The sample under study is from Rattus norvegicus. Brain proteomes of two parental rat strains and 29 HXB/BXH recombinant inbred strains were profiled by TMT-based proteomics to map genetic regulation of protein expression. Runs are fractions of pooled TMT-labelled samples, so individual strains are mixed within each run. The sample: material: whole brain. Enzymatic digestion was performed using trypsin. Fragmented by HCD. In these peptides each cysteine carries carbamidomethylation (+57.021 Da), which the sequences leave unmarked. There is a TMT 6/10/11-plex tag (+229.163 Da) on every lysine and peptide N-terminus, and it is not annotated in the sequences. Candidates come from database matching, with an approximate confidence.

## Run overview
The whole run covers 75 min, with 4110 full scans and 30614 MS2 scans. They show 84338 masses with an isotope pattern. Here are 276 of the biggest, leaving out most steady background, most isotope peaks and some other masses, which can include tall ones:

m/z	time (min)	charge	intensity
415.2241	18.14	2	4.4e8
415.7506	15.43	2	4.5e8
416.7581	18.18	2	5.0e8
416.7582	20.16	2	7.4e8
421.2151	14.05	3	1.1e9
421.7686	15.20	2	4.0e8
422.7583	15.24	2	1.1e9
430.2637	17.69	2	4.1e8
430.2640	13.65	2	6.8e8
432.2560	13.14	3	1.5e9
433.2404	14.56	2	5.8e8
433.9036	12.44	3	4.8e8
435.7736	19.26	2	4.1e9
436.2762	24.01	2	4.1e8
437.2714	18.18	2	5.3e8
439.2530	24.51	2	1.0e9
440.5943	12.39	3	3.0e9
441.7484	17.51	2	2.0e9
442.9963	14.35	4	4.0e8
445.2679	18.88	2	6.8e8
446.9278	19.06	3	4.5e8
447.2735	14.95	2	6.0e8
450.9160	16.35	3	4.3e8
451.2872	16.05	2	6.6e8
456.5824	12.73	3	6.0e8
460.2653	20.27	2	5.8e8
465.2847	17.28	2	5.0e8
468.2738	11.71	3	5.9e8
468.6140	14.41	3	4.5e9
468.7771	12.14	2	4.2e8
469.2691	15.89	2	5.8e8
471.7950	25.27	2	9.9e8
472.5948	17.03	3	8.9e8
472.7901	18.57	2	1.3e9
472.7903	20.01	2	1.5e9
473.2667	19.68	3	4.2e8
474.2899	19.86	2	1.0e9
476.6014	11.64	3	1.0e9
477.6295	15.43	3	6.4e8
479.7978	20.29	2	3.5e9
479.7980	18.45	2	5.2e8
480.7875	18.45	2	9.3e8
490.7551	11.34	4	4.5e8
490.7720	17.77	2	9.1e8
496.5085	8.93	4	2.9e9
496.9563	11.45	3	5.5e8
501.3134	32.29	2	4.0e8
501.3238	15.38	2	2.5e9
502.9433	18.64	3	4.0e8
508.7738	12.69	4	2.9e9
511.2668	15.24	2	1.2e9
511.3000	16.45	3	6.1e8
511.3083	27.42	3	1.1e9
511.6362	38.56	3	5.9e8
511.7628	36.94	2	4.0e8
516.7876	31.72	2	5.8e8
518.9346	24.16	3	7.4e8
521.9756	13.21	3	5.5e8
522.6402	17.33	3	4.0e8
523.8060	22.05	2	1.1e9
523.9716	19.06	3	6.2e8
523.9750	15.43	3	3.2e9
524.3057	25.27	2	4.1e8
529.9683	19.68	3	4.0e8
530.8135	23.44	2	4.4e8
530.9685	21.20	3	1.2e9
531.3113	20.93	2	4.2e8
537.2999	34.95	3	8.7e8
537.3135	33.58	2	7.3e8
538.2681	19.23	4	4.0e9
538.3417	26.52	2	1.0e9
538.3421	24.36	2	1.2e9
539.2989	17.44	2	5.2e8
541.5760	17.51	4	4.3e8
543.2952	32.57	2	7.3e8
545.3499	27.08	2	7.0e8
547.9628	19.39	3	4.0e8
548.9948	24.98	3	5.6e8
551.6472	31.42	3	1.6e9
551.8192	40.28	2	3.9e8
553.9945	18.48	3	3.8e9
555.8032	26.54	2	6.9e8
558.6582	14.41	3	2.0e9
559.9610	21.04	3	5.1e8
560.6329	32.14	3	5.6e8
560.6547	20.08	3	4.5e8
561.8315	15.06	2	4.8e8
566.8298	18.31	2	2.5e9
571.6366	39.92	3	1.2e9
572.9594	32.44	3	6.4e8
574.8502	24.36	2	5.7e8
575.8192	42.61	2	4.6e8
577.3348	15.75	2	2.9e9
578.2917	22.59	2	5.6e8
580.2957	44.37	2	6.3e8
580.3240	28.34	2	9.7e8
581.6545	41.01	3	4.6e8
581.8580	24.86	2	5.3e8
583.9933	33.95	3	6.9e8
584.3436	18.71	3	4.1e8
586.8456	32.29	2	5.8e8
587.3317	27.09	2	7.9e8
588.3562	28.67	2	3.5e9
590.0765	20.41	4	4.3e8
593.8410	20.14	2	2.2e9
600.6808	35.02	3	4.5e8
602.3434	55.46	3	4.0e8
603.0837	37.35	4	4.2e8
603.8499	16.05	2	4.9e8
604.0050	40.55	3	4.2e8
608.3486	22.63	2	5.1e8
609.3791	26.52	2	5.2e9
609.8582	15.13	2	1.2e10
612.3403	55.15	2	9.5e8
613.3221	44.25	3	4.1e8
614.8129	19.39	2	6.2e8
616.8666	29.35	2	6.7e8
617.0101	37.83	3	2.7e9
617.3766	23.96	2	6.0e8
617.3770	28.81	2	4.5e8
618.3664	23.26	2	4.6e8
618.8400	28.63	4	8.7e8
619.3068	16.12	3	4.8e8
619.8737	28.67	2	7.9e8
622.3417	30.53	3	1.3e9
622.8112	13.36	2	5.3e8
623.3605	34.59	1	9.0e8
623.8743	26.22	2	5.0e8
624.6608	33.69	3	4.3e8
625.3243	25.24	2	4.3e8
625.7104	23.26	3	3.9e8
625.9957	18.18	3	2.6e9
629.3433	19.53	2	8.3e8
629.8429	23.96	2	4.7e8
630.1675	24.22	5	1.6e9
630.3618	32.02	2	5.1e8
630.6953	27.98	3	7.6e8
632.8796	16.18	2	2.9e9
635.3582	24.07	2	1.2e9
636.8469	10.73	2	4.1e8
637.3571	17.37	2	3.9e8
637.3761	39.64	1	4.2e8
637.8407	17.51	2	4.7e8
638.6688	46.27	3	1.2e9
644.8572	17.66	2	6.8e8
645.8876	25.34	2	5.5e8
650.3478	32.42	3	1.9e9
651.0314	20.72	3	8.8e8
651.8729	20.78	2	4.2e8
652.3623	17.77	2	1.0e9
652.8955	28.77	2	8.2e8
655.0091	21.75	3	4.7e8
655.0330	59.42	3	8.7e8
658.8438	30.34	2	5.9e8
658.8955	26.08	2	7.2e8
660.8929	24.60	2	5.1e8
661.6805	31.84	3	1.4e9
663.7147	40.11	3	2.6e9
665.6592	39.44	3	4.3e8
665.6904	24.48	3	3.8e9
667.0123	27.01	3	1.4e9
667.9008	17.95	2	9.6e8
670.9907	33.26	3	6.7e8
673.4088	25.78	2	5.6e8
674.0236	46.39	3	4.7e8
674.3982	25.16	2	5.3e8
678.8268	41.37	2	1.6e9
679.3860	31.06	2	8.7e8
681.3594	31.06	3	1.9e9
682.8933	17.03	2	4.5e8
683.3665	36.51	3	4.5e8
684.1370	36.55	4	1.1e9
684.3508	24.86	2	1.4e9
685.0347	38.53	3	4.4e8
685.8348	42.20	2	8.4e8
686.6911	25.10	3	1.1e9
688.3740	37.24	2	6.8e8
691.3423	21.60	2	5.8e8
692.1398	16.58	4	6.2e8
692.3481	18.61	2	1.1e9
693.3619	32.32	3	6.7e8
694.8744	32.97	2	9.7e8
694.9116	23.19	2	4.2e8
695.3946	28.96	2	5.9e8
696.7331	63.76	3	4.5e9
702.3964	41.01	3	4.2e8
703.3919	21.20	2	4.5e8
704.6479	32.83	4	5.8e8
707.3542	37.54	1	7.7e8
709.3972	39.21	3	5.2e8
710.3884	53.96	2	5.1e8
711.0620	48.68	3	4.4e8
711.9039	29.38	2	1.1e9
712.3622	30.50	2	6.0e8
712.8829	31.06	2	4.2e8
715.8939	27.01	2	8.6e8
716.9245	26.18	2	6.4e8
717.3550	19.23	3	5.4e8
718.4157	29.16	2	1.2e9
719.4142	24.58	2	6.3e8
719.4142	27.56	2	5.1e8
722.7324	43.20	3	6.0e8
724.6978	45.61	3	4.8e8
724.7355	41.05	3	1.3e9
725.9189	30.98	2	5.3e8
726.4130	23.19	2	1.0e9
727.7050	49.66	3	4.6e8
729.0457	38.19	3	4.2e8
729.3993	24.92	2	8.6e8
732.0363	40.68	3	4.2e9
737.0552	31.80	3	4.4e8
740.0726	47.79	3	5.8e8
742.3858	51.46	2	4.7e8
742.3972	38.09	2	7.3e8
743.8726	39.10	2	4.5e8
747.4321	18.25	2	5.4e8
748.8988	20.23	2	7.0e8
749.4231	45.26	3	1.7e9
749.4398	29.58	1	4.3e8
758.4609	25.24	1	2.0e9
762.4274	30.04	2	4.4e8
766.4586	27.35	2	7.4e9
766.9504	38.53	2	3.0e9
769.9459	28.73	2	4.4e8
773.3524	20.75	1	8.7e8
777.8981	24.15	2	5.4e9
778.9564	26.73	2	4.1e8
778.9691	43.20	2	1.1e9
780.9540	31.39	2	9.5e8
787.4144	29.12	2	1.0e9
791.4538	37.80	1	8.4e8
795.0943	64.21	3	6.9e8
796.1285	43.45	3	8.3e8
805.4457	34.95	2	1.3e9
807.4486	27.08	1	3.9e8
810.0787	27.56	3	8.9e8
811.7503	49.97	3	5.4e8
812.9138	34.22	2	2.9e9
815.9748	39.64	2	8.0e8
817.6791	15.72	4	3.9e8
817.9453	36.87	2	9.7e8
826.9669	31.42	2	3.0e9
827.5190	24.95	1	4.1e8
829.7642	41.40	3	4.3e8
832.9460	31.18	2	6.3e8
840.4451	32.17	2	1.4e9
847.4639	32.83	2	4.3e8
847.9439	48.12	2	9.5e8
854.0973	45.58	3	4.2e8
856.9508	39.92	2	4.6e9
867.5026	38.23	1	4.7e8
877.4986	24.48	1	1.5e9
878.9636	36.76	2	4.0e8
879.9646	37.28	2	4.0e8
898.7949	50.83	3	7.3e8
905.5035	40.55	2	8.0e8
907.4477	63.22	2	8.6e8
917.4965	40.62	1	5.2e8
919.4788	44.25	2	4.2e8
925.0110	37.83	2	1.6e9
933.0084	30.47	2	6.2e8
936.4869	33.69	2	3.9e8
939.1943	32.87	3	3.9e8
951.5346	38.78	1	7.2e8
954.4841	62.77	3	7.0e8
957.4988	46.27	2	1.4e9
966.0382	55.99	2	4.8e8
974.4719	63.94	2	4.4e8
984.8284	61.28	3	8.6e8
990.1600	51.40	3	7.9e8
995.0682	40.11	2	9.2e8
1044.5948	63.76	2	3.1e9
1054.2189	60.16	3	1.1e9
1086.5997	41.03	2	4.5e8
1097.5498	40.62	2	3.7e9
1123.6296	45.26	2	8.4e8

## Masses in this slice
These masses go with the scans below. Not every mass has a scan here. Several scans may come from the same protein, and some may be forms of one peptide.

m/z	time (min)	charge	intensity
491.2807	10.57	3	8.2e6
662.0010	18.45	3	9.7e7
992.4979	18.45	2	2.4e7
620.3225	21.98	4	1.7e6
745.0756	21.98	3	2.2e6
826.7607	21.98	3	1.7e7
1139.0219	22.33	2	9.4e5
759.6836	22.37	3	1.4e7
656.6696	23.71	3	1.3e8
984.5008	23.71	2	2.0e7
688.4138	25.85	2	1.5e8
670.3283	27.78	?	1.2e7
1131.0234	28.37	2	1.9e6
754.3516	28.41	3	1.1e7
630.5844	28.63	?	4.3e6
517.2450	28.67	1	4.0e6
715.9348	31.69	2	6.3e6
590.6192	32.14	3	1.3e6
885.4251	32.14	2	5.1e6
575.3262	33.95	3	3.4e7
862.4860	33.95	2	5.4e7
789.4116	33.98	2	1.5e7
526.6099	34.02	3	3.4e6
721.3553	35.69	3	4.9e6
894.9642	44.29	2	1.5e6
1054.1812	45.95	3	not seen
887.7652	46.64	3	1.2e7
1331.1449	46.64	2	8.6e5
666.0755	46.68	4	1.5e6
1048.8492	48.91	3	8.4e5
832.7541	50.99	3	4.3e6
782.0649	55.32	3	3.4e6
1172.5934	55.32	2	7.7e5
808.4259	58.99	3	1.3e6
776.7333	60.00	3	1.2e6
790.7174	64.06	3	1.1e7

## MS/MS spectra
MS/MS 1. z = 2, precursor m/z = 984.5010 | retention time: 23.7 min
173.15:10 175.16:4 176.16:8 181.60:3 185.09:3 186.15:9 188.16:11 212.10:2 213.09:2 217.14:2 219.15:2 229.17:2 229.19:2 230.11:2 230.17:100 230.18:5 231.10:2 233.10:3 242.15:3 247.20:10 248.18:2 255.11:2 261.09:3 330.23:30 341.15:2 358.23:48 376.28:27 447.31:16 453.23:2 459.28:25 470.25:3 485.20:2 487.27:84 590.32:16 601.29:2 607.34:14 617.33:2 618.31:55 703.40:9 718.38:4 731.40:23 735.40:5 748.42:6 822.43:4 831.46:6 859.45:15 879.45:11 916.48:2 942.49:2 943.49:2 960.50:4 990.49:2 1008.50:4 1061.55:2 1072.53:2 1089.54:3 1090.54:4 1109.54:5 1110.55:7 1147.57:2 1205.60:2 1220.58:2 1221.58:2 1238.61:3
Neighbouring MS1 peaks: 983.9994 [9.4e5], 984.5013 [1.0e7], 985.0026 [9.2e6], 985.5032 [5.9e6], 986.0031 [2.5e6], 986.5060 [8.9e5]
Leading candidate: QEMLQTEGSQCAK, probability 0.99
Protein: V-type proton ATPase subunit H (Atp6v1h, A0A8I5ZWI2)
Annotation: 212.10 -> int. QT-H2O, 213.09 -> int. TE-H2O, 230.11 -> int. QT, 230.17 -> intact tag, 231.10 -> int. TE, 233.10 -> int. EM-CO, 242.15 -> int. LQ, 261.09 -> int. EM, 330.23 -> a1, 358.23 -> b1, 376.28 -> y1, 447.31 -> y2, 459.28 -> a2, 470.25 -> b2-NH3, 487.27 -> b2, 590.32 -> a3, 601.29 -> b3-NH3, 607.34 -> y3, 618.31 -> b3, 703.40 -> a4, 718.38 -> y4-NH3, 731.40 -> b4, 735.40 -> y4, 822.43 -> y5, 831.46 -> a5, 859.45 -> b5, 879.45 -> y6, 942.49 -> b6-H2O, 960.50 -> b6, 990.49 -> y7-H2O, 1008.50 -> y7, 1061.55 -> a7, 1089.54 -> b7, 1109.54 -> y8, 1110.55 -> y8 13C, 1220.58 -> y9-NH3, 1221.58 -> y9-NH3 13C

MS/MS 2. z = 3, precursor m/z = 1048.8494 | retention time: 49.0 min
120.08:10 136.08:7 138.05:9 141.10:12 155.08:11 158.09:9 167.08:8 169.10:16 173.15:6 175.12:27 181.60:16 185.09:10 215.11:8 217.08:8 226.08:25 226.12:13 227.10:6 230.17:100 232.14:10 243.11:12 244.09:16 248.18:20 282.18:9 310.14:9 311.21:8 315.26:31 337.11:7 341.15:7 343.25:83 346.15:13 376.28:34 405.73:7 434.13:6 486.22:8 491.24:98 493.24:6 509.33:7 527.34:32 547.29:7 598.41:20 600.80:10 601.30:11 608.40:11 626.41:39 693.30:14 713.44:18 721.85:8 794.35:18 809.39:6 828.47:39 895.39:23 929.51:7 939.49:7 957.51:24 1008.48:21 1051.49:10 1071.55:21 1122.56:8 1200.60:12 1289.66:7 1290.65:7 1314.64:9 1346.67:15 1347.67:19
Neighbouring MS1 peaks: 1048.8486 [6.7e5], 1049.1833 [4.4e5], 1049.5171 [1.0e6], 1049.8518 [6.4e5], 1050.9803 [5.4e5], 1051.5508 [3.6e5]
Leading candidate: LPSVSDENENQLAGDGPALLTTSDGAMGR, probability 0.99
Protein: Consortin, connexin sorting protein (Cnst, A0A8I5ZKG8)
Annotation: 141.10 -> int. PA-CO, 155.08 -> int. GP, 158.09 -> y1-NH3, 167.08 -> int. PS-H2O, 169.10 -> int. PA, 175.12 -> y1, 185.09 -> int. PS, 215.11 -> y2-NH3, 226.08 -> int. EN-H2O, 226.12 -> int. GPA, 230.17 -> intact tag, 232.14 -> y2, 243.11 -> int. NQ, 244.09 -> int. EN, 282.18 -> int. PAL, 315.26 -> a1, 341.15 -> int. DGPA, 343.25 -> b1, 346.15 -> y3-NH3, 486.22 -> int. PSVSD, 491.24 -> y5, 509.33 -> b3-H2O, 527.34 -> b3, 598.41 -> a4, 608.40 -> b4-H2O, 626.41 -> b4, 693.30 -> y7, 713.44 -> b5, 794.35 -> y8, 828.47 -> b6, 895.39 -> y9, 929.51 -> a7, 939.49 -> b7-H2O, 957.51 -> b7, 1008.48 -> y10, 1071.55 -> b8, 1200.60 -> b9, 1289.66 -> y13, 1290.65 -> y13 13C, 1314.64 -> b10, 1346.67 -> y14, 1347.67 -> y14 13C

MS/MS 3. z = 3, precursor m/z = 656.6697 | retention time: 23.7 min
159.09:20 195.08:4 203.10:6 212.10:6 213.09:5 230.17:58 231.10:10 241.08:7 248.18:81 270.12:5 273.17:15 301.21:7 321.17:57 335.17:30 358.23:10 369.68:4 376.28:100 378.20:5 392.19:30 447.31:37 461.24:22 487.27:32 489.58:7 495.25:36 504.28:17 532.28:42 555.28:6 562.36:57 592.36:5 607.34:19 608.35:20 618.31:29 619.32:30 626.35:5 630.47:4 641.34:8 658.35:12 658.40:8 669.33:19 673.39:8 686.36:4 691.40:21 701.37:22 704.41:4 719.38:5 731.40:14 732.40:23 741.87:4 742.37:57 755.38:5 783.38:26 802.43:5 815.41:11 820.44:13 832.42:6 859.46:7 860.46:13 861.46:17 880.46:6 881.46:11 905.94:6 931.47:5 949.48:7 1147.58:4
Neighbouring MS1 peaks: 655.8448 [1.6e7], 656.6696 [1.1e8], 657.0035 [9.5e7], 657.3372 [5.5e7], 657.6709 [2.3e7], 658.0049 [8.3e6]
The same neutral mass as scan 1, in a different charge state and at about the same time. The peaks in common include scan 1's b1, b2, b3, b4, b5, y1, y2 and y3.
Leading candidate: QEMLQTEGSQCAK, probability 0.99
Protein: V-type proton ATPase subunit H (Atp6v1h, A0A8I5ZWI2)
Annotation: 230.17 -> intact tag, 358.23 -> b1, 376.28 -> y1, 447.31 -> y2, 487.27 -> b2, 555.28 -> y8++, 607.34 -> y3, 618.31 -> b3, 731.40 -> b4, 859.46 -> b5

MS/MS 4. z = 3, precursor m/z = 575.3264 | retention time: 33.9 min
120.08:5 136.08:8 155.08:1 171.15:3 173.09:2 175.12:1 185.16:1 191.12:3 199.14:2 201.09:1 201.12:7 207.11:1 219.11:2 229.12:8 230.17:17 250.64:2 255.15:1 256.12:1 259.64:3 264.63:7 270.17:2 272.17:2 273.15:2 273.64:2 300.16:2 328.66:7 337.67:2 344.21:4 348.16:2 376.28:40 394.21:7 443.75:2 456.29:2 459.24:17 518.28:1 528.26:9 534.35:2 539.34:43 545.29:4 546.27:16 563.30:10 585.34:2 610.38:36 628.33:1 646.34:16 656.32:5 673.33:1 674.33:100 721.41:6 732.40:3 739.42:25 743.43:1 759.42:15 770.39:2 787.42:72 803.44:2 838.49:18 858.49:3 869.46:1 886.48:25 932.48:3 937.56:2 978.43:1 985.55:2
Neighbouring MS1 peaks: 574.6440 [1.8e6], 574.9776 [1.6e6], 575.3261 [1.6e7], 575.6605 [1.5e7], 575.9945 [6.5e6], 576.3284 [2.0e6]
Leading candidate: NDSQLVVEAYK, probability 0.99
Protein: Formin-binding protein 1 (Fnbp1, Q8R511)
Annotation: 136.08 -> immonium Y, 171.15 -> int. VV-CO, 173.09 -> int. EA-CO, 199.14 -> int. VV, 201.09 -> int. EA, 201.12 -> int. VE-CO, 229.12 -> int. VE, 230.17 -> intact tag, 270.17 -> y2++, 300.16 -> int. VEA, 344.21 -> b1, 376.28 -> y1, 459.24 -> b2, 518.28 -> a3, 528.26 -> b3-H2O, 539.34 -> y2, 546.27 -> b3, 610.38 -> y3, 646.34 -> a4, 656.32 -> b4-H2O, 674.33 -> b4, 721.41 -> y4-H2O, 739.42 -> y4, 759.42 -> a5, 770.39 -> b5-NH3, 787.42 -> b5, 838.49 -> y5, 858.49 -> a6, 869.46 -> b6-NH3, 886.48 -> b6, 937.56 -> y6, 985.55 -> b7

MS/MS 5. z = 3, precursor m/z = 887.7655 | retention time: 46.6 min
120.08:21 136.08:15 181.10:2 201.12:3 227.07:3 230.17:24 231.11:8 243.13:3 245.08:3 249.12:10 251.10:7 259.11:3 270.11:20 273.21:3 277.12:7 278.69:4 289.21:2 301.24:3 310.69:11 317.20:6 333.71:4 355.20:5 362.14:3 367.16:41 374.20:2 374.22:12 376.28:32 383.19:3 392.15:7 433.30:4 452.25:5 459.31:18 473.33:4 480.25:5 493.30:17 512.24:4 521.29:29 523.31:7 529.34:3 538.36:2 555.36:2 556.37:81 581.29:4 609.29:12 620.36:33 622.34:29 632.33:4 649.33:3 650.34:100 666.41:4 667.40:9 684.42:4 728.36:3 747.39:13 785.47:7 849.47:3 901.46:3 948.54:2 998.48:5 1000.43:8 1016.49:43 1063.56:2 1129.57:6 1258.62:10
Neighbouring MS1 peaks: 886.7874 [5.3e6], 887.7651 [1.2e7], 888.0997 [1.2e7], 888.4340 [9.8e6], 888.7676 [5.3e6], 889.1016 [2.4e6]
Leading candidate: SGFEPPGDIEFEDYTQPM[Oxidation]K, probability 0.99
Protein: Formin-binding protein 1 (Fnbp1, Q8R511)
Annotation: 120.08 -> immonium F, 136.08 -> immonium Y, 227.07 -> int. ED-H2O, 230.17 -> intact tag, 243.13 -> int. IE, 245.08 -> int. ED, 249.12 -> int. FE-CO, 259.11 -> int. FE-H2O, 270.11 -> int. PGD, 277.12 -> int. FE, 278.69 -> y3-CH4SO++, 289.21 -> a1, 310.69 -> y3++, 317.20 -> b1, 367.16 -> int. PPGD, 374.22 -> b2, 376.28 -> y1, 383.19 -> int. PGDI, 392.15 -> int. FED, 459.31 -> y2-CH4SO, 480.25 -> int. PPGDI, 493.30 -> a3, 512.24 -> int. PGDIE, 521.29 -> b3, 523.31 -> y2, 556.37 -> y3-CH4SO, 609.29 -> int. PPGDIE, 620.36 -> y3, 622.34 -> a4, 632.33 -> b4-H2O, 650.34 -> b4, 684.42 -> y4-CH4SO, 747.39 -> b5, 785.47 -> y5-CH4SO, 849.47 -> y5, 901.46 -> b7, 948.54 -> y6-CH4SO, 998.48 -> b8-H2O, 1016.49 -> b8, 1063.56 -> y7-CH4SO, 1129.57 -> b9, 1258.62 -> b10

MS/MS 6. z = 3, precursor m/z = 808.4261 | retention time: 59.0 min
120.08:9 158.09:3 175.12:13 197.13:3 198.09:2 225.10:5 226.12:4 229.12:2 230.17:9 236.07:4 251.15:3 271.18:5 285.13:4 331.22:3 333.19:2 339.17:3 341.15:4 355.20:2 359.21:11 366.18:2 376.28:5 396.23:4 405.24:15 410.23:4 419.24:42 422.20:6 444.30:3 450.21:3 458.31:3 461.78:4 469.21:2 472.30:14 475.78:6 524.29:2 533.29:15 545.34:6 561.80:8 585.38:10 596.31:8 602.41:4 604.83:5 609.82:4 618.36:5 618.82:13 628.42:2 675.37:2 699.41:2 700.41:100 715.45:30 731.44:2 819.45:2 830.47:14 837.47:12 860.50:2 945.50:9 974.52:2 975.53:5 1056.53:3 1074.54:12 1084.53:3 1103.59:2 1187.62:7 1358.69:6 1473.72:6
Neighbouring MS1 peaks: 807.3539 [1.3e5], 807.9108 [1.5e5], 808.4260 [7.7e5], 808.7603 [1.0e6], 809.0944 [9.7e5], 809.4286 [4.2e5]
Leading candidate: EILDHLDGNLEDDGLSGLLR, probability 0.99
Protein: Ubiquitin carboxyl-terminal hydrolase 34 (Usp34, A0A8I5ZVK3)
Annotation: 158.09 -> y1-NH3, 175.12 -> y1, 229.12 -> int. LD, 230.17 -> intact tag, 251.15 -> int. HL, 271.18 -> y2-NH3, 331.22 -> a1, 359.21 -> b1, 366.18 -> int. LDH, 410.23 -> b5-H2O++, 419.24 -> b5++, 444.30 -> a2, 458.31 -> y4, 472.30 -> b2, 475.78 -> b6++, 524.29 -> b7-H2O++, 533.29 -> b7++, 545.34 -> y5, 561.80 -> b8++, 585.38 -> b3, 609.82 -> b9-H2O++, 618.82 -> b9++, 675.37 -> b10++, 700.41 -> b4, 715.45 -> y7, 819.45 -> b5-H2O, 830.47 -> y8, 837.47 -> b5, 945.50 -> y9, 1056.53 -> y10-H2O, 1074.54 -> y10, 1187.62 -> y11, 1358.69 -> y13, 1473.72 -> y14

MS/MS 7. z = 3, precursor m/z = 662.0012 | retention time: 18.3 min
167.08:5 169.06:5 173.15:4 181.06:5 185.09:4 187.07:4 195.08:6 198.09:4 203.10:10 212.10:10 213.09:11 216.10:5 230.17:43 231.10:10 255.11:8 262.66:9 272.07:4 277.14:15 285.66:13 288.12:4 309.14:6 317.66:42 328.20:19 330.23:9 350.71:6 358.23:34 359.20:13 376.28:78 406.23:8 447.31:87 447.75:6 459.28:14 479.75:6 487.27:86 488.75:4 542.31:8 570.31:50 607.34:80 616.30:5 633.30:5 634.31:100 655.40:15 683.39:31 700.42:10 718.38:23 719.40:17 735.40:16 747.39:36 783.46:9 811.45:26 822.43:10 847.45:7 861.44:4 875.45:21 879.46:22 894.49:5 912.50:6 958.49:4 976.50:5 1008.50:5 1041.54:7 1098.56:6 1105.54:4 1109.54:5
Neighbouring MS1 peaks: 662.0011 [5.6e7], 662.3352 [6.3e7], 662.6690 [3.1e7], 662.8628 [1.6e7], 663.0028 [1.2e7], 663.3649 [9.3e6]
Compared with scan 1, this peptide measures about 15.99 Da heavier. Shared peaks include scan 1's y1, y2, y3, y4, y5, y6, y7 and y8. Shifted by that mass: that scan's b3 to 634.31, b4 to 747.39, b5 to 875.45, b6 to 976.50, b7 to 1105.54.
Leading candidate: QEM[Oxidation]LQTEGSQCAK, probability 0.99
Protein: V-type proton ATPase subunit H (Atp6v1h, A0A8I5ZWI2)
Annotation: 169.06 -> int. EG-H2O, 187.07 -> int. EG, 198.09 -> int. SQ-H2O, 203.10 -> int. TE-CO, 213.09 -> int. TE-H2O, 216.10 -> int. SQ, 230.17 -> intact tag, 231.10 -> int. TE, 288.12 -> int. TEG, 330.23 -> a1, 358.23 -> b1, 376.28 -> y1, 447.31 -> y2, 459.28 -> a2, 487.27 -> b2, 570.31 -> b3-CH4SO, 607.34 -> y3, 616.30 -> b3-H2O, 634.31 -> b3, 683.39 -> b4-CH4SO, 718.38 -> y4-NH3, 719.40 -> a4, 735.40 -> y4, 747.39 -> b4, 811.45 -> b5-CH4SO, 822.43 -> y5, 847.45 -> a5, 861.44 -> y6-H2O, 875.45 -> b5, 879.46 -> y6, 912.50 -> b6-CH4SO, 958.49 -> b6-H2O, 976.50 -> b6, 1008.50 -> y7, 1041.54 -> b7-CH4SO, 1098.56 -> b8-CH4SO, 1105.54 -> b7, 1109.54 -> y8

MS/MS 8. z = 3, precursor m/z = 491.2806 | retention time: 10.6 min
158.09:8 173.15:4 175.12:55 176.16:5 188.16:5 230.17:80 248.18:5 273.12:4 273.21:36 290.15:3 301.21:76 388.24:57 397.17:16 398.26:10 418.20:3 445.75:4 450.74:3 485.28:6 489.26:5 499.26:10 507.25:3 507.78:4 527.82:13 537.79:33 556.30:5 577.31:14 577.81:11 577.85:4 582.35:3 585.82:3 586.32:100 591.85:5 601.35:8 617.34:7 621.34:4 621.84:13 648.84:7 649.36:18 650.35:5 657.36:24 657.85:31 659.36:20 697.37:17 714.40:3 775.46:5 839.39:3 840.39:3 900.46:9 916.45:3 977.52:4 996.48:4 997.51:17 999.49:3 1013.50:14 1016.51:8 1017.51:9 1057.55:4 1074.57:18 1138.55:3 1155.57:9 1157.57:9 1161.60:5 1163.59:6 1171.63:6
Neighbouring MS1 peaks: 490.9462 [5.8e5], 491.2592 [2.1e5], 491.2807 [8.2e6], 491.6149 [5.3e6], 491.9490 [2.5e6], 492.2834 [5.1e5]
Leading candidate: APPSDKQDR, probability 0.99
Protein: Heat shock 70 kDa protein 4L (Hspa4l, F7F2F3)
Annotation: 158.09 -> y1-NH3, 175.12 -> y1, 230.17 -> intact tag, 273.12 -> y2-NH3, 273.21 -> a1, 290.15 -> y2, 301.21 -> b1, 388.24 -> y4++, 397.17 -> int. PPSD, 398.26 -> b2, 418.20 -> y3, 445.75 -> y5++, 485.28 -> p-H2O+++, 489.26 -> y6++, 527.82 -> b6++, 537.79 -> y7++, 577.31 -> y8-H2O++, 577.81 -> y8-NH3++, 582.35 -> b4, 586.32 -> y8++, 591.85 -> b7++, 601.35 -> int. DKQ, 649.36 -> b8++, 697.37 -> b5, 775.46 -> y4, 900.46 -> int. PSDKQD, 977.52 -> y6, 1057.55 -> y7-NH3, 1074.57 -> y7, 1171.63 -> y8

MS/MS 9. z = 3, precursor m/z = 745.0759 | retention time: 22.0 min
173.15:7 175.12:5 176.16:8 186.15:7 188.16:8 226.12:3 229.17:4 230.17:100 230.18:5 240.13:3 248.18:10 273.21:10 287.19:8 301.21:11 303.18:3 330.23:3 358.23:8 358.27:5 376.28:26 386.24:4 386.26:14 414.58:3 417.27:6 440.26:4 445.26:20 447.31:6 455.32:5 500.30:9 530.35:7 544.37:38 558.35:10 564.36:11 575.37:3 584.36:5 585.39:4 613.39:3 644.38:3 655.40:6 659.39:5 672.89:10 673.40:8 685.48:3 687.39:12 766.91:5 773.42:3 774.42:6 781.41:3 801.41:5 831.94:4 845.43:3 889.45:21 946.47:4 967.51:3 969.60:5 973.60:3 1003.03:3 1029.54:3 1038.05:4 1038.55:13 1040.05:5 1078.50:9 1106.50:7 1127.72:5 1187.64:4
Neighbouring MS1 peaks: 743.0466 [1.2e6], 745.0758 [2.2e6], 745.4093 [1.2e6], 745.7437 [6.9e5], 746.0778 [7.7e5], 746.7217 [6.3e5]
Leading candidate: AGSLESDGCPKEPAK, probability 0.99
Protein: Methyl-CpG-binding protein 2 (Mecp2, Q00566)
Annotation: 230.17 -> intact tag, 273.21 -> a1, 301.21 -> b1, 330.23 -> a2, 358.23 -> b2, 358.27 -> y1-H2O, 376.28 -> y1, 417.27 -> a3, 445.26 -> b3, 447.31 -> y2, 455.32 -> int. PK, 530.35 -> a4, 544.37 -> y3, 558.35 -> b4, 564.36 -> y6++, 584.36 -> int. PKE, 644.38 -> y7++, 655.40 -> y4-H2O, 659.39 -> a5, 672.89 -> y8++, 673.40 -> y4, 687.39 -> b5, 774.42 -> b6, 845.43 -> b12++, 889.45 -> b7, 946.47 -> b8, 1078.50 -> a9, 1106.50 -> b9, 1127.72 -> y6

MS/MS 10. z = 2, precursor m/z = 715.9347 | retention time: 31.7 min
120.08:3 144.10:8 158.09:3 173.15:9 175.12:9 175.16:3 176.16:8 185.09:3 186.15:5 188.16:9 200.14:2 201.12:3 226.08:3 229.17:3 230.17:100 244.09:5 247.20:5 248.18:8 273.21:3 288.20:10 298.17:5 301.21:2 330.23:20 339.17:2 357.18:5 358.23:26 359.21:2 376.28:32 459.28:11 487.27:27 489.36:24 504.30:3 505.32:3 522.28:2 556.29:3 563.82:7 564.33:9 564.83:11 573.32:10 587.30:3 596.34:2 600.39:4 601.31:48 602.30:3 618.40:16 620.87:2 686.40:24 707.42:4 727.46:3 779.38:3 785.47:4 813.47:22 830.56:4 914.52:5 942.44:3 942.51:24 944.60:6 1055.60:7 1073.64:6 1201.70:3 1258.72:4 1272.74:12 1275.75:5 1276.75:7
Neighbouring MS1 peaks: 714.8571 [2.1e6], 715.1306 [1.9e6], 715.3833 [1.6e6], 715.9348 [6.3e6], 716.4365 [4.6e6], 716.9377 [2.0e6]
Leading candidate: QENIVELK, probability 0.99
Protein: Cyclin-dependent kinase-like 5 (Cdkl5, A0ABK0LP10)
Annotation: 226.08 -> int. EN-H2O, 230.17 -> intact tag, 244.09 -> int. EN, 330.23 -> a1, 339.17 -> int. ENI-H2O, 357.18 -> int. ENI, 358.23 -> b1, 376.28 -> y1, 459.28 -> a2, 487.27 -> b2, 489.36 -> y2, 573.32 -> a3, 600.39 -> y3-H2O, 601.31 -> b3, 618.40 -> y3, 707.42 -> p-NH3++, 785.47 -> a5, 813.47 -> b5, 830.56 -> y5, 914.52 -> a6, 942.51 -> b6, 944.60 -> y6, 1055.60 -> b7, 1073.64 -> y7

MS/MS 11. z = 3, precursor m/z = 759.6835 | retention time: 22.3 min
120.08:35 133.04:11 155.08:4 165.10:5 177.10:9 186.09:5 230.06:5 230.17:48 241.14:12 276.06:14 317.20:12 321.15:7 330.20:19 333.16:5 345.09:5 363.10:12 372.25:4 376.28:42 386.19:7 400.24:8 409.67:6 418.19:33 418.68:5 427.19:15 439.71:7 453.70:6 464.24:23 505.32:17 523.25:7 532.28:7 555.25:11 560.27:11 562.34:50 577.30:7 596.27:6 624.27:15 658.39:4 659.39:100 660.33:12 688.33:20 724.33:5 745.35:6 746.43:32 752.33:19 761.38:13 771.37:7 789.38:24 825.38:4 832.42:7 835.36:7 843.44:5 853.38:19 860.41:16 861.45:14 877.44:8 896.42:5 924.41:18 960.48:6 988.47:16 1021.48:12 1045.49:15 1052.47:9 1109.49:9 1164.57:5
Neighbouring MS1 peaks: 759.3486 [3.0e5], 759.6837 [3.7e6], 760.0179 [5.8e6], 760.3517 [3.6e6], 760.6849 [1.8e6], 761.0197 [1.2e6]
Leading candidate: SM[Oxidation]CQTAQGFCDSPGEK, probability 0.99
Protein: Vacuolar protein sorting-associated protein 51 homolog (Vps51, A6HZC7)
Annotation: 120.08 -> immonium F, 133.04 -> immonium C(cam), 155.08 -> int. PG, 186.09 -> int. QG, 230.17 -> intact tag, 276.06 -> int. CD, 317.20 -> b1, 330.20 -> y4++, 333.16 -> int. QGF, 345.09 -> int. CDS-H2O, 363.10 -> int. CDS, 376.28 -> y1, 400.24 -> b2-CH4SO, 464.24 -> b2, 505.32 -> y2, 560.27 -> b3-CH4SO, 562.34 -> y3, 596.27 -> a3, 624.27 -> b3, 659.39 -> y4, 688.33 -> b4-CH4SO, 724.33 -> a4, 746.43 -> y5, 752.33 -> b4, 789.38 -> b5-CH4SO, 825.38 -> a5, 835.36 -> b5-H2O, 843.44 -> y6-H2O, 853.38 -> b5, 860.41 -> b6-CH4SO, 861.45 -> y6, 896.42 -> a6, 924.41 -> b6, 988.47 -> b7-CH4SO, 1021.48 -> y7, 1045.49 -> b8-CH4SO, 1052.47 -> b7, 1109.49 -> b8

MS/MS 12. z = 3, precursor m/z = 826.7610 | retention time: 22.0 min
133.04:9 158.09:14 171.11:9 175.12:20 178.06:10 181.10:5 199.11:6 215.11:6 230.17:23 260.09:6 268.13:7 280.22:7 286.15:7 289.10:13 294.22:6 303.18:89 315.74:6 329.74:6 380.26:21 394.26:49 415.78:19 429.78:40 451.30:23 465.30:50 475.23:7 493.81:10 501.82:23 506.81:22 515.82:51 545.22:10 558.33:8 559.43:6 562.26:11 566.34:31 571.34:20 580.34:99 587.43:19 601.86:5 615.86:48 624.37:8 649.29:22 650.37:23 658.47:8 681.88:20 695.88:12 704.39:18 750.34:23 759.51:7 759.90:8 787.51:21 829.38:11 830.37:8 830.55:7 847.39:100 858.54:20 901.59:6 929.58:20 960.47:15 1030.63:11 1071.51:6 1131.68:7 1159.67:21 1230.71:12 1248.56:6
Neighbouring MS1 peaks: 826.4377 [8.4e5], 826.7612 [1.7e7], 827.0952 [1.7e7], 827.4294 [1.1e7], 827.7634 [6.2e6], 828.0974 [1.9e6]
Leading candidate: KAEAATEACQLPTSSGDAGR, probability 0.99
Protein: DCN1-like protein 3 (Dcun1d3, Q4V8B2)
Annotation: 133.04 -> immonium C(cam), 158.09 -> y1-NH3, 171.11 -> int. PT-CO, 175.12 -> y1, 181.10 -> int. PT-H2O, 199.11 -> int. PT, 215.11 -> y2-NH3, 230.17 -> intact tag, 260.09 -> int. SGD, 286.15 -> y3-NH3, 289.10 -> int. CQ, 294.22 -> b1++, 303.18 -> y3, 329.74 -> b2++, 394.26 -> b3++, 429.78 -> b4++, 465.30 -> b5++, 475.23 -> y5, 506.81 -> b6-H2O++, 515.82 -> b6++, 545.22 -> int. PTSSGD, 559.43 -> a1, 562.26 -> y6, 571.34 -> b7-H2O++, 580.34 -> b7++, 587.43 -> b1, 615.86 -> b8++, 649.29 -> y7, 658.47 -> b2, 695.88 -> b9++, 750.34 -> y8, 759.51 -> a3, 759.90 -> b10++, 787.51 -> b3, 829.38 -> y9-H2O, 830.37 -> y9-NH3, 830.55 -> a4, 847.39 -> y9, 858.54 -> b4, 901.59 -> a5, 929.58 -> b5, 960.47 -> y10, 1030.63 -> b6, 1071.51 -> y11-NH3, 1131.68 -> a7, 1159.67 -> b7, 1230.71 -> b8, 1248.56 -> y12

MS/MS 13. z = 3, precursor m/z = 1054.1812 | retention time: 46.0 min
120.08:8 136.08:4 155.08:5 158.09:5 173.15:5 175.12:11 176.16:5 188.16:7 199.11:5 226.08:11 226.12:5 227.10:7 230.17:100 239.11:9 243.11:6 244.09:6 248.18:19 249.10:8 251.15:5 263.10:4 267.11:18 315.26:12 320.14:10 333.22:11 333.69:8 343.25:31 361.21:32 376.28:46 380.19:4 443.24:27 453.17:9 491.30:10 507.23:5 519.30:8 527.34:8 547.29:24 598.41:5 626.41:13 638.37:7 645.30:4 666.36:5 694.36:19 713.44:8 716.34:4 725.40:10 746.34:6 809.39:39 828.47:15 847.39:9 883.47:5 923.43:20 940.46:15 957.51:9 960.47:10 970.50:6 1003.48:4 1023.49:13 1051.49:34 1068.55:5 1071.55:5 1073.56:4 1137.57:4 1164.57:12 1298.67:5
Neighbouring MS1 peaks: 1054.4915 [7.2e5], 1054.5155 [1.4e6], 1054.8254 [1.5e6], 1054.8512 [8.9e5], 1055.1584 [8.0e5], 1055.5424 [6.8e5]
Against scan 2, this peptide measures about 16.00 Da heavier. Shared peaks include that scan's b1, b3, b4, b5, b6, b7, b8 and y1. Moved by the same mass: that scan's y5 to 507.23.
Leading candidate: LPSVSDENENQLAGDGPALLTTSDGAM[Oxidation]GR, probability 0.90
Protein: Consortin, connexin sorting protein (Cnst, A0A8I5ZKG8)
Annotation: 158.09 -> y1-NH3, 175.12 -> y1, 230.17 -> intact tag, 315.26 -> a1, 343.25 -> b1, 443.24 -> y5-CH4SO, 507.23 -> y5, 527.34 -> b3, 598.41 -> a4, 626.41 -> b4, 645.30 -> y7-CH4SO, 713.44 -> b5, 746.34 -> y8-CH4SO, 828.47 -> b6, 847.39 -> y9-CH4SO, 957.51 -> b7, 960.47 -> y10-CH4SO, 1071.55 -> b8, 1073.56 -> y11-CH4SO, 1298.67 -> y14-CH4SO

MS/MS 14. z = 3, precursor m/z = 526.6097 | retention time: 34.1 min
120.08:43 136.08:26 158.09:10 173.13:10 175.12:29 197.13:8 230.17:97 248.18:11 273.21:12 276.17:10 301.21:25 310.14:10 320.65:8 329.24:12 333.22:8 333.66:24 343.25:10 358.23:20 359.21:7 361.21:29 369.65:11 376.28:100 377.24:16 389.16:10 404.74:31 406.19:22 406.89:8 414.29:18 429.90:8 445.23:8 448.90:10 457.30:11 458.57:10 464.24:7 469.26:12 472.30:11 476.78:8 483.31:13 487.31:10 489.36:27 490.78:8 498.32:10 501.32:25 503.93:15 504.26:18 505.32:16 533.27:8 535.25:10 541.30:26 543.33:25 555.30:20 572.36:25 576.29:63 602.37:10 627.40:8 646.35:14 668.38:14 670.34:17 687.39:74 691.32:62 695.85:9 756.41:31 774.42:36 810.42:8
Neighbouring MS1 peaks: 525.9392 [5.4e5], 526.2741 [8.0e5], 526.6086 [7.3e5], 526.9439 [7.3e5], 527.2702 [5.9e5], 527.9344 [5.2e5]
Leading candidate: AISADSIDGICAR, probability 0.99
Protein: DCN1-like protein 3 (Dcun1d3, Q4V8B2)
Annotation: 158.09 -> y1-NH3, 175.12 -> y1, 230.17 -> intact tag, 273.21 -> a1, 301.21 -> b1, 389.16 -> y3-NH3, 406.19 -> y3, 414.29 -> b2, 483.31 -> b3-H2O, 501.32 -> b3, 572.36 -> b4, 576.29 -> y5, 687.39 -> b5, 691.32 -> y6, 756.41 -> b6-H2O, 774.42 -> b6

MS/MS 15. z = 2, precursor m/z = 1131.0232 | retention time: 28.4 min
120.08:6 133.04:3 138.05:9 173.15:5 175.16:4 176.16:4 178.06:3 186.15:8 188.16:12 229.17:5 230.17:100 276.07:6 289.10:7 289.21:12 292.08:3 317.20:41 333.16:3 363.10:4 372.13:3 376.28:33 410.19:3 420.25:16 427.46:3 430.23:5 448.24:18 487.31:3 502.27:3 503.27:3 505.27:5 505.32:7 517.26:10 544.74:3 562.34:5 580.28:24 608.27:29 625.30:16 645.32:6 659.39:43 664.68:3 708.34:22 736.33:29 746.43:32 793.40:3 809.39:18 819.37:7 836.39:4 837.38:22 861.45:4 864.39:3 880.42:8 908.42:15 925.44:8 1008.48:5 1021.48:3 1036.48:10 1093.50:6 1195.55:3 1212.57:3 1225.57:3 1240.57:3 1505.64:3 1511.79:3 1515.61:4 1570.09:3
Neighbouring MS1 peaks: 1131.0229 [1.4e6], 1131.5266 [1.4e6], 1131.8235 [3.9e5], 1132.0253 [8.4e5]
Compared with scan 11, the neutral mass is about 16.00 Da lighter. The peaks in common include that scan's b1, y1, y2, y3, y4, y5, y6 and y7. Shifted by that mass: scan 11's b2 to 448.24, b3 to 608.27, b4 to 736.33, b5 to 837.38, b6 to 908.42.
Leading candidate: SMCQTAQGFCDSPGEK, probability 0.99
Protein: Vacuolar protein sorting-associated protein 51 homolog (Vps51, A6HZC7)
Annotation: 120.08 -> immonium F, 133.04 -> immonium C(cam), 230.17 -> intact tag, 276.07 -> int. CD, 289.10 -> int. CQ, 289.21 -> a1, 292.08 -> int. MC, 317.20 -> b1, 333.16 -> int. QGF, 363.10 -> int. CDS, 376.28 -> y1, 420.25 -> a2, 430.23 -> b2-H2O, 448.24 -> b2, 487.31 -> y2-H2O, 505.32 -> y2, 562.34 -> y3, 580.28 -> a3, 608.27 -> b3, 659.39 -> y4, 708.34 -> a4, 736.33 -> b4, 746.43 -> y5, 809.39 -> a5, 819.37 -> b5-H2O, 837.38 -> b5, 861.45 -> y6, 880.42 -> a6, 908.42 -> b6, 1008.48 -> a7, 1021.48 -> y7, 1036.48 -> b7, 1093.50 -> b8, 1212.57 -> a9, 1225.57 -> y9, 1240.57 -> b9, 1515.61 -> b11

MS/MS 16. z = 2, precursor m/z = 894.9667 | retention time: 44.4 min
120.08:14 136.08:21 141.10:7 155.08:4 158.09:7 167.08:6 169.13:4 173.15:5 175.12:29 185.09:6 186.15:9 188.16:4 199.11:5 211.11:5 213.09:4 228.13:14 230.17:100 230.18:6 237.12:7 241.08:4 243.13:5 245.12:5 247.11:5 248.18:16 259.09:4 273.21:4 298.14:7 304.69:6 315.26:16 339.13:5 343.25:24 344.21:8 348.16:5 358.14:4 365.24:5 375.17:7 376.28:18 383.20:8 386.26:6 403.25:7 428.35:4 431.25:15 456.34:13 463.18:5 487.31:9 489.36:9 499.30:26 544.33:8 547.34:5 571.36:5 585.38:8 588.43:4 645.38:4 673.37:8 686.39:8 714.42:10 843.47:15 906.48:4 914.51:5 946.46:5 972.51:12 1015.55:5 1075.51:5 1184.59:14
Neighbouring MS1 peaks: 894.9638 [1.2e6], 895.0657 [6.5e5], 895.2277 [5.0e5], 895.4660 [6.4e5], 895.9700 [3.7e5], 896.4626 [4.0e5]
Leading candidate: LLEEEATTYTFSR, probability 0.99
Protein: Receptor (chemosensory) transporter protein 1 (Rtp1, D4AEN1)
Annotation: 120.08 -> immonium F, 136.08 -> immonium Y, 158.09 -> y1-NH3, 175.12 -> y1, 230.17 -> intact tag, 245.12 -> y2-NH3, 315.26 -> a1, 343.25 -> b1, 428.35 -> a2, 456.34 -> b2, 585.38 -> b3, 714.42 -> b4, 843.47 -> b5, 914.51 -> b6, 946.46 -> y8, 1015.55 -> b7, 1075.51 -> y9

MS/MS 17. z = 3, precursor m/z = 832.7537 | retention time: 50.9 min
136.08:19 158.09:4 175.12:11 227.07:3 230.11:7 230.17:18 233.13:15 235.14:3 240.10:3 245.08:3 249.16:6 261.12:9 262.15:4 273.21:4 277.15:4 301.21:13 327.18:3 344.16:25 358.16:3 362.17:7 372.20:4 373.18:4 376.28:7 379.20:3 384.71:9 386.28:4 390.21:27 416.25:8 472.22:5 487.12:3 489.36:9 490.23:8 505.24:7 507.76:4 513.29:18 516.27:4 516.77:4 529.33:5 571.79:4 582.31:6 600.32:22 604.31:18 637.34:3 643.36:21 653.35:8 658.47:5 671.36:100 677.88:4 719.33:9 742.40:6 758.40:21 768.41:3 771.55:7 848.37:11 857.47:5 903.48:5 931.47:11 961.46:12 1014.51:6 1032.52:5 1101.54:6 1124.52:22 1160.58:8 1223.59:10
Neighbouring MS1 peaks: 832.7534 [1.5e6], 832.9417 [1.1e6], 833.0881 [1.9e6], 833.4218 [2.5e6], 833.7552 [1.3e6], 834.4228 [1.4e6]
Leading candidate: APDSAPYTQLVYLEDVDQSR, probability 0.99
Protein: Family with sequence similarity 171, member A1 (Fam171a1, A0ABK0M7I5)
Annotation: 136.08 -> immonium Y, 158.09 -> y1-NH3, 175.12 -> y1, 227.07 -> int. ED-H2O, 230.11 -> int. TQ, 230.17 -> intact tag, 233.13 -> int. PY-CO, 245.08 -> int. ED, 249.16 -> int. YL-CO, 261.12 -> int. PY, 262.15 -> y2, 273.21 -> a1, 277.15 -> int. YL, 301.21 -> b1, 344.16 -> int. PYT-H2O, 358.16 -> int. LED, 362.17 -> int. PYT, 372.20 -> y3-H2O, 373.18 -> y3-NH3, 390.21 -> y3, 490.23 -> int. PYTQ, 505.24 -> y4, 513.29 -> b3, 582.31 -> b4-H2O, 600.32 -> b4, 604.31 -> y5, 643.36 -> a5, 653.35 -> b5-H2O, 671.36 -> b5, 719.33 -> y6, 768.41 -> b6, 848.37 -> y7, 903.48 -> a7, 931.47 -> b7, 961.46 -> y8, 1014.51 -> b8-H2O, 1032.52 -> b8, 1124.52 -> y9, 1160.58 -> b9, 1223.59 -> y10

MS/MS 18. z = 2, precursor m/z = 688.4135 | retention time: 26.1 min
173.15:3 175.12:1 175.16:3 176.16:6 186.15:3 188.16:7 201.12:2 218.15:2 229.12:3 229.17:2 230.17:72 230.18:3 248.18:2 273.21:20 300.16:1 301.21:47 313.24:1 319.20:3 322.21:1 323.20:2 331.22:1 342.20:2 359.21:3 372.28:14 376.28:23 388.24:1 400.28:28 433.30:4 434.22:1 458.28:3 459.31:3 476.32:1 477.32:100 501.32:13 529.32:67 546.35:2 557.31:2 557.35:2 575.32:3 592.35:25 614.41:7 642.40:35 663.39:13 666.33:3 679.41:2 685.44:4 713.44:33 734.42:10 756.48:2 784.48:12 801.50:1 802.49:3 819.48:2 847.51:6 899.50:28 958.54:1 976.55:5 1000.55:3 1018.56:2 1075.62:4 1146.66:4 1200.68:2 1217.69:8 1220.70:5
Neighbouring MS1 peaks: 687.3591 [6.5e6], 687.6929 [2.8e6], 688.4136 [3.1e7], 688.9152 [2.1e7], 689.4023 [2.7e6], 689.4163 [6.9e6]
Leading candidate: no reliable match

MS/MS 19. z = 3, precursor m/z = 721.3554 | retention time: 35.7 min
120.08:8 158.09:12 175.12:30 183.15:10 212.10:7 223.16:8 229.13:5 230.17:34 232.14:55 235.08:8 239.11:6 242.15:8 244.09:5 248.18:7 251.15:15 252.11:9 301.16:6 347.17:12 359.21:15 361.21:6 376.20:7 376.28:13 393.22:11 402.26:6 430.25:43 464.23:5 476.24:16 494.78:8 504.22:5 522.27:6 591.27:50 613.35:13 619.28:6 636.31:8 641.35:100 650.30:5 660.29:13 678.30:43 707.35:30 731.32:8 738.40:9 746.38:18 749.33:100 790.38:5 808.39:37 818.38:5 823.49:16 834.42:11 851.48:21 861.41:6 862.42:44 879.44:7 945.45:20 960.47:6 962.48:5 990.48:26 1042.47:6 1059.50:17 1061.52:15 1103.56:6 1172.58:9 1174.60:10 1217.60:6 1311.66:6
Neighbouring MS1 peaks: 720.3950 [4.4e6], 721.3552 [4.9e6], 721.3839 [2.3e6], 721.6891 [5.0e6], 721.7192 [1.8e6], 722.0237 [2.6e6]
Leading candidate: MDDSALQLNHTANEFAR, probability 0.99
Protein: Sorting nexin (Snx18, D3ZZ38)
Annotation: 120.08 -> immonium F, 158.09 -> y1-NH3, 175.12 -> y1, 229.13 -> y2-NH3, 230.17 -> intact tag, 239.11 -> int. HT, 242.15 -> int. LQ, 244.09 -> int. NE, 252.11 -> int. NH, 361.21 -> b1, 376.20 -> y3-NH3, 393.22 -> y3, 464.23 -> y8-H2O++, 476.24 -> b2, 522.27 -> y4, 591.27 -> b3, 619.28 -> y5-NH3, 636.31 -> y5, 650.30 -> a4, 660.29 -> b4-H2O, 678.30 -> b4, 707.35 -> y6, 731.32 -> b5-H2O, 749.33 -> b5, 790.38 -> y7-H2O, 808.39 -> y7, 834.42 -> a6, 862.42 -> b6, 945.45 -> y8, 962.48 -> a7, 990.48 -> b7, 1042.47 -> y9-NH3, 1059.50 -> y9, 1103.56 -> b8, 1172.58 -> y10, 1217.60 -> b9

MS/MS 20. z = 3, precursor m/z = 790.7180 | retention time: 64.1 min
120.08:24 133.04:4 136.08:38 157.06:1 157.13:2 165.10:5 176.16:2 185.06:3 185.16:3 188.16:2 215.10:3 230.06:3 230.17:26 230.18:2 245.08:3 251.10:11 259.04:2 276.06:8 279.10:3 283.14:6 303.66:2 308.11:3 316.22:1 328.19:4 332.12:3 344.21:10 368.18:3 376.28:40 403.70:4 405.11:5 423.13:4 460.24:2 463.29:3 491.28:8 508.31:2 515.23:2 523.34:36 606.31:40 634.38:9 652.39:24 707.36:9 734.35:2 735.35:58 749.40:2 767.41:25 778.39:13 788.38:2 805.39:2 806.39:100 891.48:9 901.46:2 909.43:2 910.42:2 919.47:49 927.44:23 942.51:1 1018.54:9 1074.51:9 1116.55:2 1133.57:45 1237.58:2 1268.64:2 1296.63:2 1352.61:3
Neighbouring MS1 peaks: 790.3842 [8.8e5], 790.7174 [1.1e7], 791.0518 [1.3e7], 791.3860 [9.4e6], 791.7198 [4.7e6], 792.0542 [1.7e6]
Leading candidate: NFDEALVDYFCDEFK, probability 0.99
Protein: Heat shock 70 kDa protein 4L (Hspa4l, F7F2F3)
Annotation: 120.08 -> immonium F, 133.04 -> immonium C(cam), 136.08 -> immonium Y, 215.10 -> int. VD, 230.17 -> intact tag, 245.08 -> int. DE, 251.10 -> int. DY-CO, 276.06 -> int. CD, 279.10 -> int. DY, 308.11 -> int. FC, 316.22 -> a1, 328.19 -> int. LVD, 344.21 -> b1, 376.28 -> y1, 405.11 -> int. CDE, 423.13 -> int. FCD, 463.29 -> a2, 491.28 -> b2, 523.34 -> y2, 606.31 -> b3, 634.38 -> y3-H2O, 652.39 -> y3, 707.36 -> a4, 735.35 -> b4, 749.40 -> y4-H2O, 767.41 -> y4, 778.39 -> a5, 788.38 -> b5-H2O, 806.39 -> b5, 891.48 -> a6, 901.46 -> b6-H2O, 909.43 -> y5-H2O, 910.42 -> y5-NH3, 919.47 -> b6, 927.44 -> y5, 1018.54 -> b7, 1074.51 -> y6, 1116.55 -> b8-NH3, 1133.57 -> b8, 1237.58 -> y7, 1268.64 -> a9, 1296.63 -> b9, 1352.61 -> y8

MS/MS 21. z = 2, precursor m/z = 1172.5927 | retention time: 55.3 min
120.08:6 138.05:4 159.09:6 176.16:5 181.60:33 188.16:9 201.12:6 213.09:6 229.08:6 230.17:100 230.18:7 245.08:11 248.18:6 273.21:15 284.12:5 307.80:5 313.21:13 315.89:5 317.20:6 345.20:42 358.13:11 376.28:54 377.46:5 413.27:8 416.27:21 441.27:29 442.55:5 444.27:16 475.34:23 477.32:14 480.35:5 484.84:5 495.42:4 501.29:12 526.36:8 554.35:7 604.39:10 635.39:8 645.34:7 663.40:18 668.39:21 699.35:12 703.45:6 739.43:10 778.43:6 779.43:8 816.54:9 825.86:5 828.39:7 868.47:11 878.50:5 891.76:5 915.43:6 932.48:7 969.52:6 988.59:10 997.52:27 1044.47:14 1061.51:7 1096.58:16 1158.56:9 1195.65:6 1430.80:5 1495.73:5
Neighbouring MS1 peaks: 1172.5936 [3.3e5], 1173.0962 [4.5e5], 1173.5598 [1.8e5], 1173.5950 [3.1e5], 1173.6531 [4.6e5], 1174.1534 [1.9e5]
Leading candidate: DVGM[Oxidation]DESEIVFVDWTK, probability 0.90
Protein: Alpha-1-acid glycoprotein (Orm1, P02764)
Annotation: 120.08 -> immonium F, 159.09 -> immonium W, 230.17 -> intact tag, 317.20 -> a1, 345.20 -> b1, 376.28 -> y1, 416.27 -> a2, 444.27 -> b2, 477.32 -> y2, 501.29 -> b3, 663.40 -> y3, 699.35 -> b5-CH4SO, 778.43 -> y4, 828.39 -> b6-CH4SO, 915.43 -> b7-CH4SO, 1044.47 -> b8-CH4SO

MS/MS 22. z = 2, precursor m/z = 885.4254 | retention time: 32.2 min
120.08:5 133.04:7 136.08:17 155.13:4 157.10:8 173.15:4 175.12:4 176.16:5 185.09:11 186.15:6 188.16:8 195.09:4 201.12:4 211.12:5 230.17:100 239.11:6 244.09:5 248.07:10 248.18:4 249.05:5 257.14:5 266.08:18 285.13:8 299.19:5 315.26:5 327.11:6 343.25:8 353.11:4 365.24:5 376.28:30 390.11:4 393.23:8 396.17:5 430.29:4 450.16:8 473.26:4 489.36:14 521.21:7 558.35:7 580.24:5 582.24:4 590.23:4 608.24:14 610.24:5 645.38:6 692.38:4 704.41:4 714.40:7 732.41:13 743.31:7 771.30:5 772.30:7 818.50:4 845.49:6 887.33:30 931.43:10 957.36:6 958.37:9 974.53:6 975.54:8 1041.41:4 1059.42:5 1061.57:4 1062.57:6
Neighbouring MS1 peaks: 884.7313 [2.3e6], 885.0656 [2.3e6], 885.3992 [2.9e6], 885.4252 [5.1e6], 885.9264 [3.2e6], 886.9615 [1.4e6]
Leading candidate: LSQSSLESATSPSCS, probability 0.99
Protein: Regulating synaptic membrane exocytosis protein 3 (Rims3, Q9JIR3)
Annotation: 133.04 -> immonium C(cam), 230.17 -> intact tag, 248.07 -> y2-H2O, 266.08 -> y2, 315.26 -> a1, 343.25 -> b1, 353.11 -> y3, 430.29 -> b2, 450.16 -> y4, 558.35 -> b3, 645.38 -> b4, 704.41 -> a5, 714.40 -> b5-H2O, 732.41 -> b5, 845.49 -> b6, 974.53 -> b7, 1061.57 -> b8

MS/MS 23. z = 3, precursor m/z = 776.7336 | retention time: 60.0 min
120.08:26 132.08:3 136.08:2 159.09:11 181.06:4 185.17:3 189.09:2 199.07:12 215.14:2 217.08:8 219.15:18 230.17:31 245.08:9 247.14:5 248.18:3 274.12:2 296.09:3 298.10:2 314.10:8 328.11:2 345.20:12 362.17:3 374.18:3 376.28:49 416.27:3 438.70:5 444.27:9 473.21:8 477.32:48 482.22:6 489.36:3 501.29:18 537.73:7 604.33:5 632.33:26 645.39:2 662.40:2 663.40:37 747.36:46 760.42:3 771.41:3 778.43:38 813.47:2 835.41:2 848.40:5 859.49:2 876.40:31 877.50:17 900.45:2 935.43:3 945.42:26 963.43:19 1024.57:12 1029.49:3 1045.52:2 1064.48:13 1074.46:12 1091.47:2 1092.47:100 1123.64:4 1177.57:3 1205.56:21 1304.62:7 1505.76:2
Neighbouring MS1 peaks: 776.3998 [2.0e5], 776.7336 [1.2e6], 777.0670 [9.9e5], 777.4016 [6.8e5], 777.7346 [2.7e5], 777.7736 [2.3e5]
Against scan 21, the neutral mass is about 15.99 Da lighter. Shared peaks include scan 21's b1, b2, b3, y1, y2, y3 and y4.
Leading candidate: DVGMDESEIVFVDWTK, probability 0.99
Protein: Alpha-1-acid glycoprotein (Orm1, P02764)
Annotation: 120.08 -> immonium F, 159.09 -> immonium W, 189.09 -> int. ES-CO, 199.07 -> int. ES-H2O, 217.08 -> int. ES, 219.15 -> int. VF-CO, 230.17 -> intact tag, 245.08 -> int. DE, 247.14 -> int. VF, 345.20 -> b1, 362.17 -> int. FVD, 376.28 -> y1, 416.27 -> a2, 444.27 -> b2, 477.32 -> y2, 501.29 -> b3, 604.33 -> a4, 632.33 -> b4, 645.39 -> y3-H2O, 663.40 -> y3, 747.36 -> b5, 760.42 -> y4-H2O, 778.43 -> y4, 848.40 -> a6, 859.49 -> y5-H2O, 876.40 -> b6, 877.50 -> y5, 935.43 -> a7, 945.42 -> b7-H2O, 963.43 -> b7, 1024.57 -> y6, 1064.48 -> a8, 1074.46 -> b8-H2O, 1092.47 -> b8, 1123.64 -> y7, 1177.57 -> a9, 1205.56 -> b9, 1304.62 -> b10

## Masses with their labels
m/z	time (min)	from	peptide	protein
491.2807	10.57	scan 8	APPSDKQDR	Hspa4l
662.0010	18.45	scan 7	QEM[Oxidation]LQTEGSQCAK	Atp6v1h
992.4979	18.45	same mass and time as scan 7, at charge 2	QEM[Oxidation]LQTEGSQCAK	Atp6v1h
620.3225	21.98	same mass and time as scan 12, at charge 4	KAEAATEACQLPTSSGDAGR	Dcun1d3
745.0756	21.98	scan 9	AGSLESDGCPKEPAK	Mecp2
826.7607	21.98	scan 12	KAEAATEACQLPTSSGDAGR	Dcun1d3
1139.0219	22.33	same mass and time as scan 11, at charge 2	SM[Oxidation]CQTAQGFCDSPGEK	Vps51
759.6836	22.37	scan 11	SM[Oxidation]CQTAQGFCDSPGEK	Vps51
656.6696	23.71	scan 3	QEMLQTEGSQCAK	Atp6v1h
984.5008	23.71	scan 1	QEMLQTEGSQCAK	Atp6v1h
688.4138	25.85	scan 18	unknown	-
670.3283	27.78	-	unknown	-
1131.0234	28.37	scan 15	SMCQTAQGFCDSPGEK	Vps51
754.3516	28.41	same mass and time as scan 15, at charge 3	SMCQTAQGFCDSPGEK	Vps51
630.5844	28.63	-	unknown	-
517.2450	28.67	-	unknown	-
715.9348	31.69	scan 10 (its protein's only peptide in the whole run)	QENIVELK	Cdkl5 (rests on one peptide)
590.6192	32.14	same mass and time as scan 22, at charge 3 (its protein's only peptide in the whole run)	LSQSSLESATSPSCS	Rims3 (rests on one peptide)
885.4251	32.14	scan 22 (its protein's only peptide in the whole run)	LSQSSLESATSPSCS	Rims3 (rests on one peptide)
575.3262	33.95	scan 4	NDSQLVVEAYK	Fnbp1
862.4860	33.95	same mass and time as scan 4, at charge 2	NDSQLVVEAYK	Fnbp1
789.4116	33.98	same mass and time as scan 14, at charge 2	AISADSIDGICAR	Dcun1d3
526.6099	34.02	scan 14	AISADSIDGICAR	Dcun1d3
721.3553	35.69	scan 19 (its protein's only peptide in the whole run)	MDDSALQLNHTANEFAR	Snx18 (rests on one peptide)
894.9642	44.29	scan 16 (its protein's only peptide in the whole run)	LLEEEATTYTFSR	Rtp1 (rests on one peptide)
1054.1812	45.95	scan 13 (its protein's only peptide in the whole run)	LPSVSDENENQLAGDGPALLTTSDGAM[Oxidation]GR	Cnst (rests on one peptide)
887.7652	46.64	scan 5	SGFEPPGDIEFEDYTQPM[Oxidation]K	Fnbp1
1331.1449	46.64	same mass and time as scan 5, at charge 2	SGFEPPGDIEFEDYTQPM[Oxidation]K	Fnbp1
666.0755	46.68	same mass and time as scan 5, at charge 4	SGFEPPGDIEFEDYTQPM[Oxidation]K	Fnbp1
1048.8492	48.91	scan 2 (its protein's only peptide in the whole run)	LPSVSDENENQLAGDGPALLTTSDGAMGR	Cnst (rests on one peptide)
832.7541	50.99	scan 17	APDSAPYTQLVYLEDVDQSR	Fam171a1
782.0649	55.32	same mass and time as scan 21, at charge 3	DVGM[Oxidation]DESEIVFVDWTK	Orm1
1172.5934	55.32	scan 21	DVGM[Oxidation]DESEIVFVDWTK	Orm1
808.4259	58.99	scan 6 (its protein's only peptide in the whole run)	EILDHLDGNLEDDGLSGLLR	Usp34 (rests on one peptide)
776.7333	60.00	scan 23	DVGMDESEIVFVDWTK	Orm1
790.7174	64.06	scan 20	NFDEALVDYFCDEFK	Hspa4l

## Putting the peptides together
- Scans 4 and 5: 2 peptides of Formin-binding protein 1 (Fnbp1, Q8R511). These scans cover residues 263-292 of its 616 residues.
- Scans 8 and 20: 2 peptides of Heat shock 70 kDa protein 4L (Hspa4l, F7F2F3). These scans cover residues 414-428 and 738-746 of its 1017 residues.
- Scans 12 and 14: 2 peptides of DCN1-like protein 3 (Dcun1d3, Q4V8B2). These scans cover residues 58-77 and 153-165 of its 304 residues.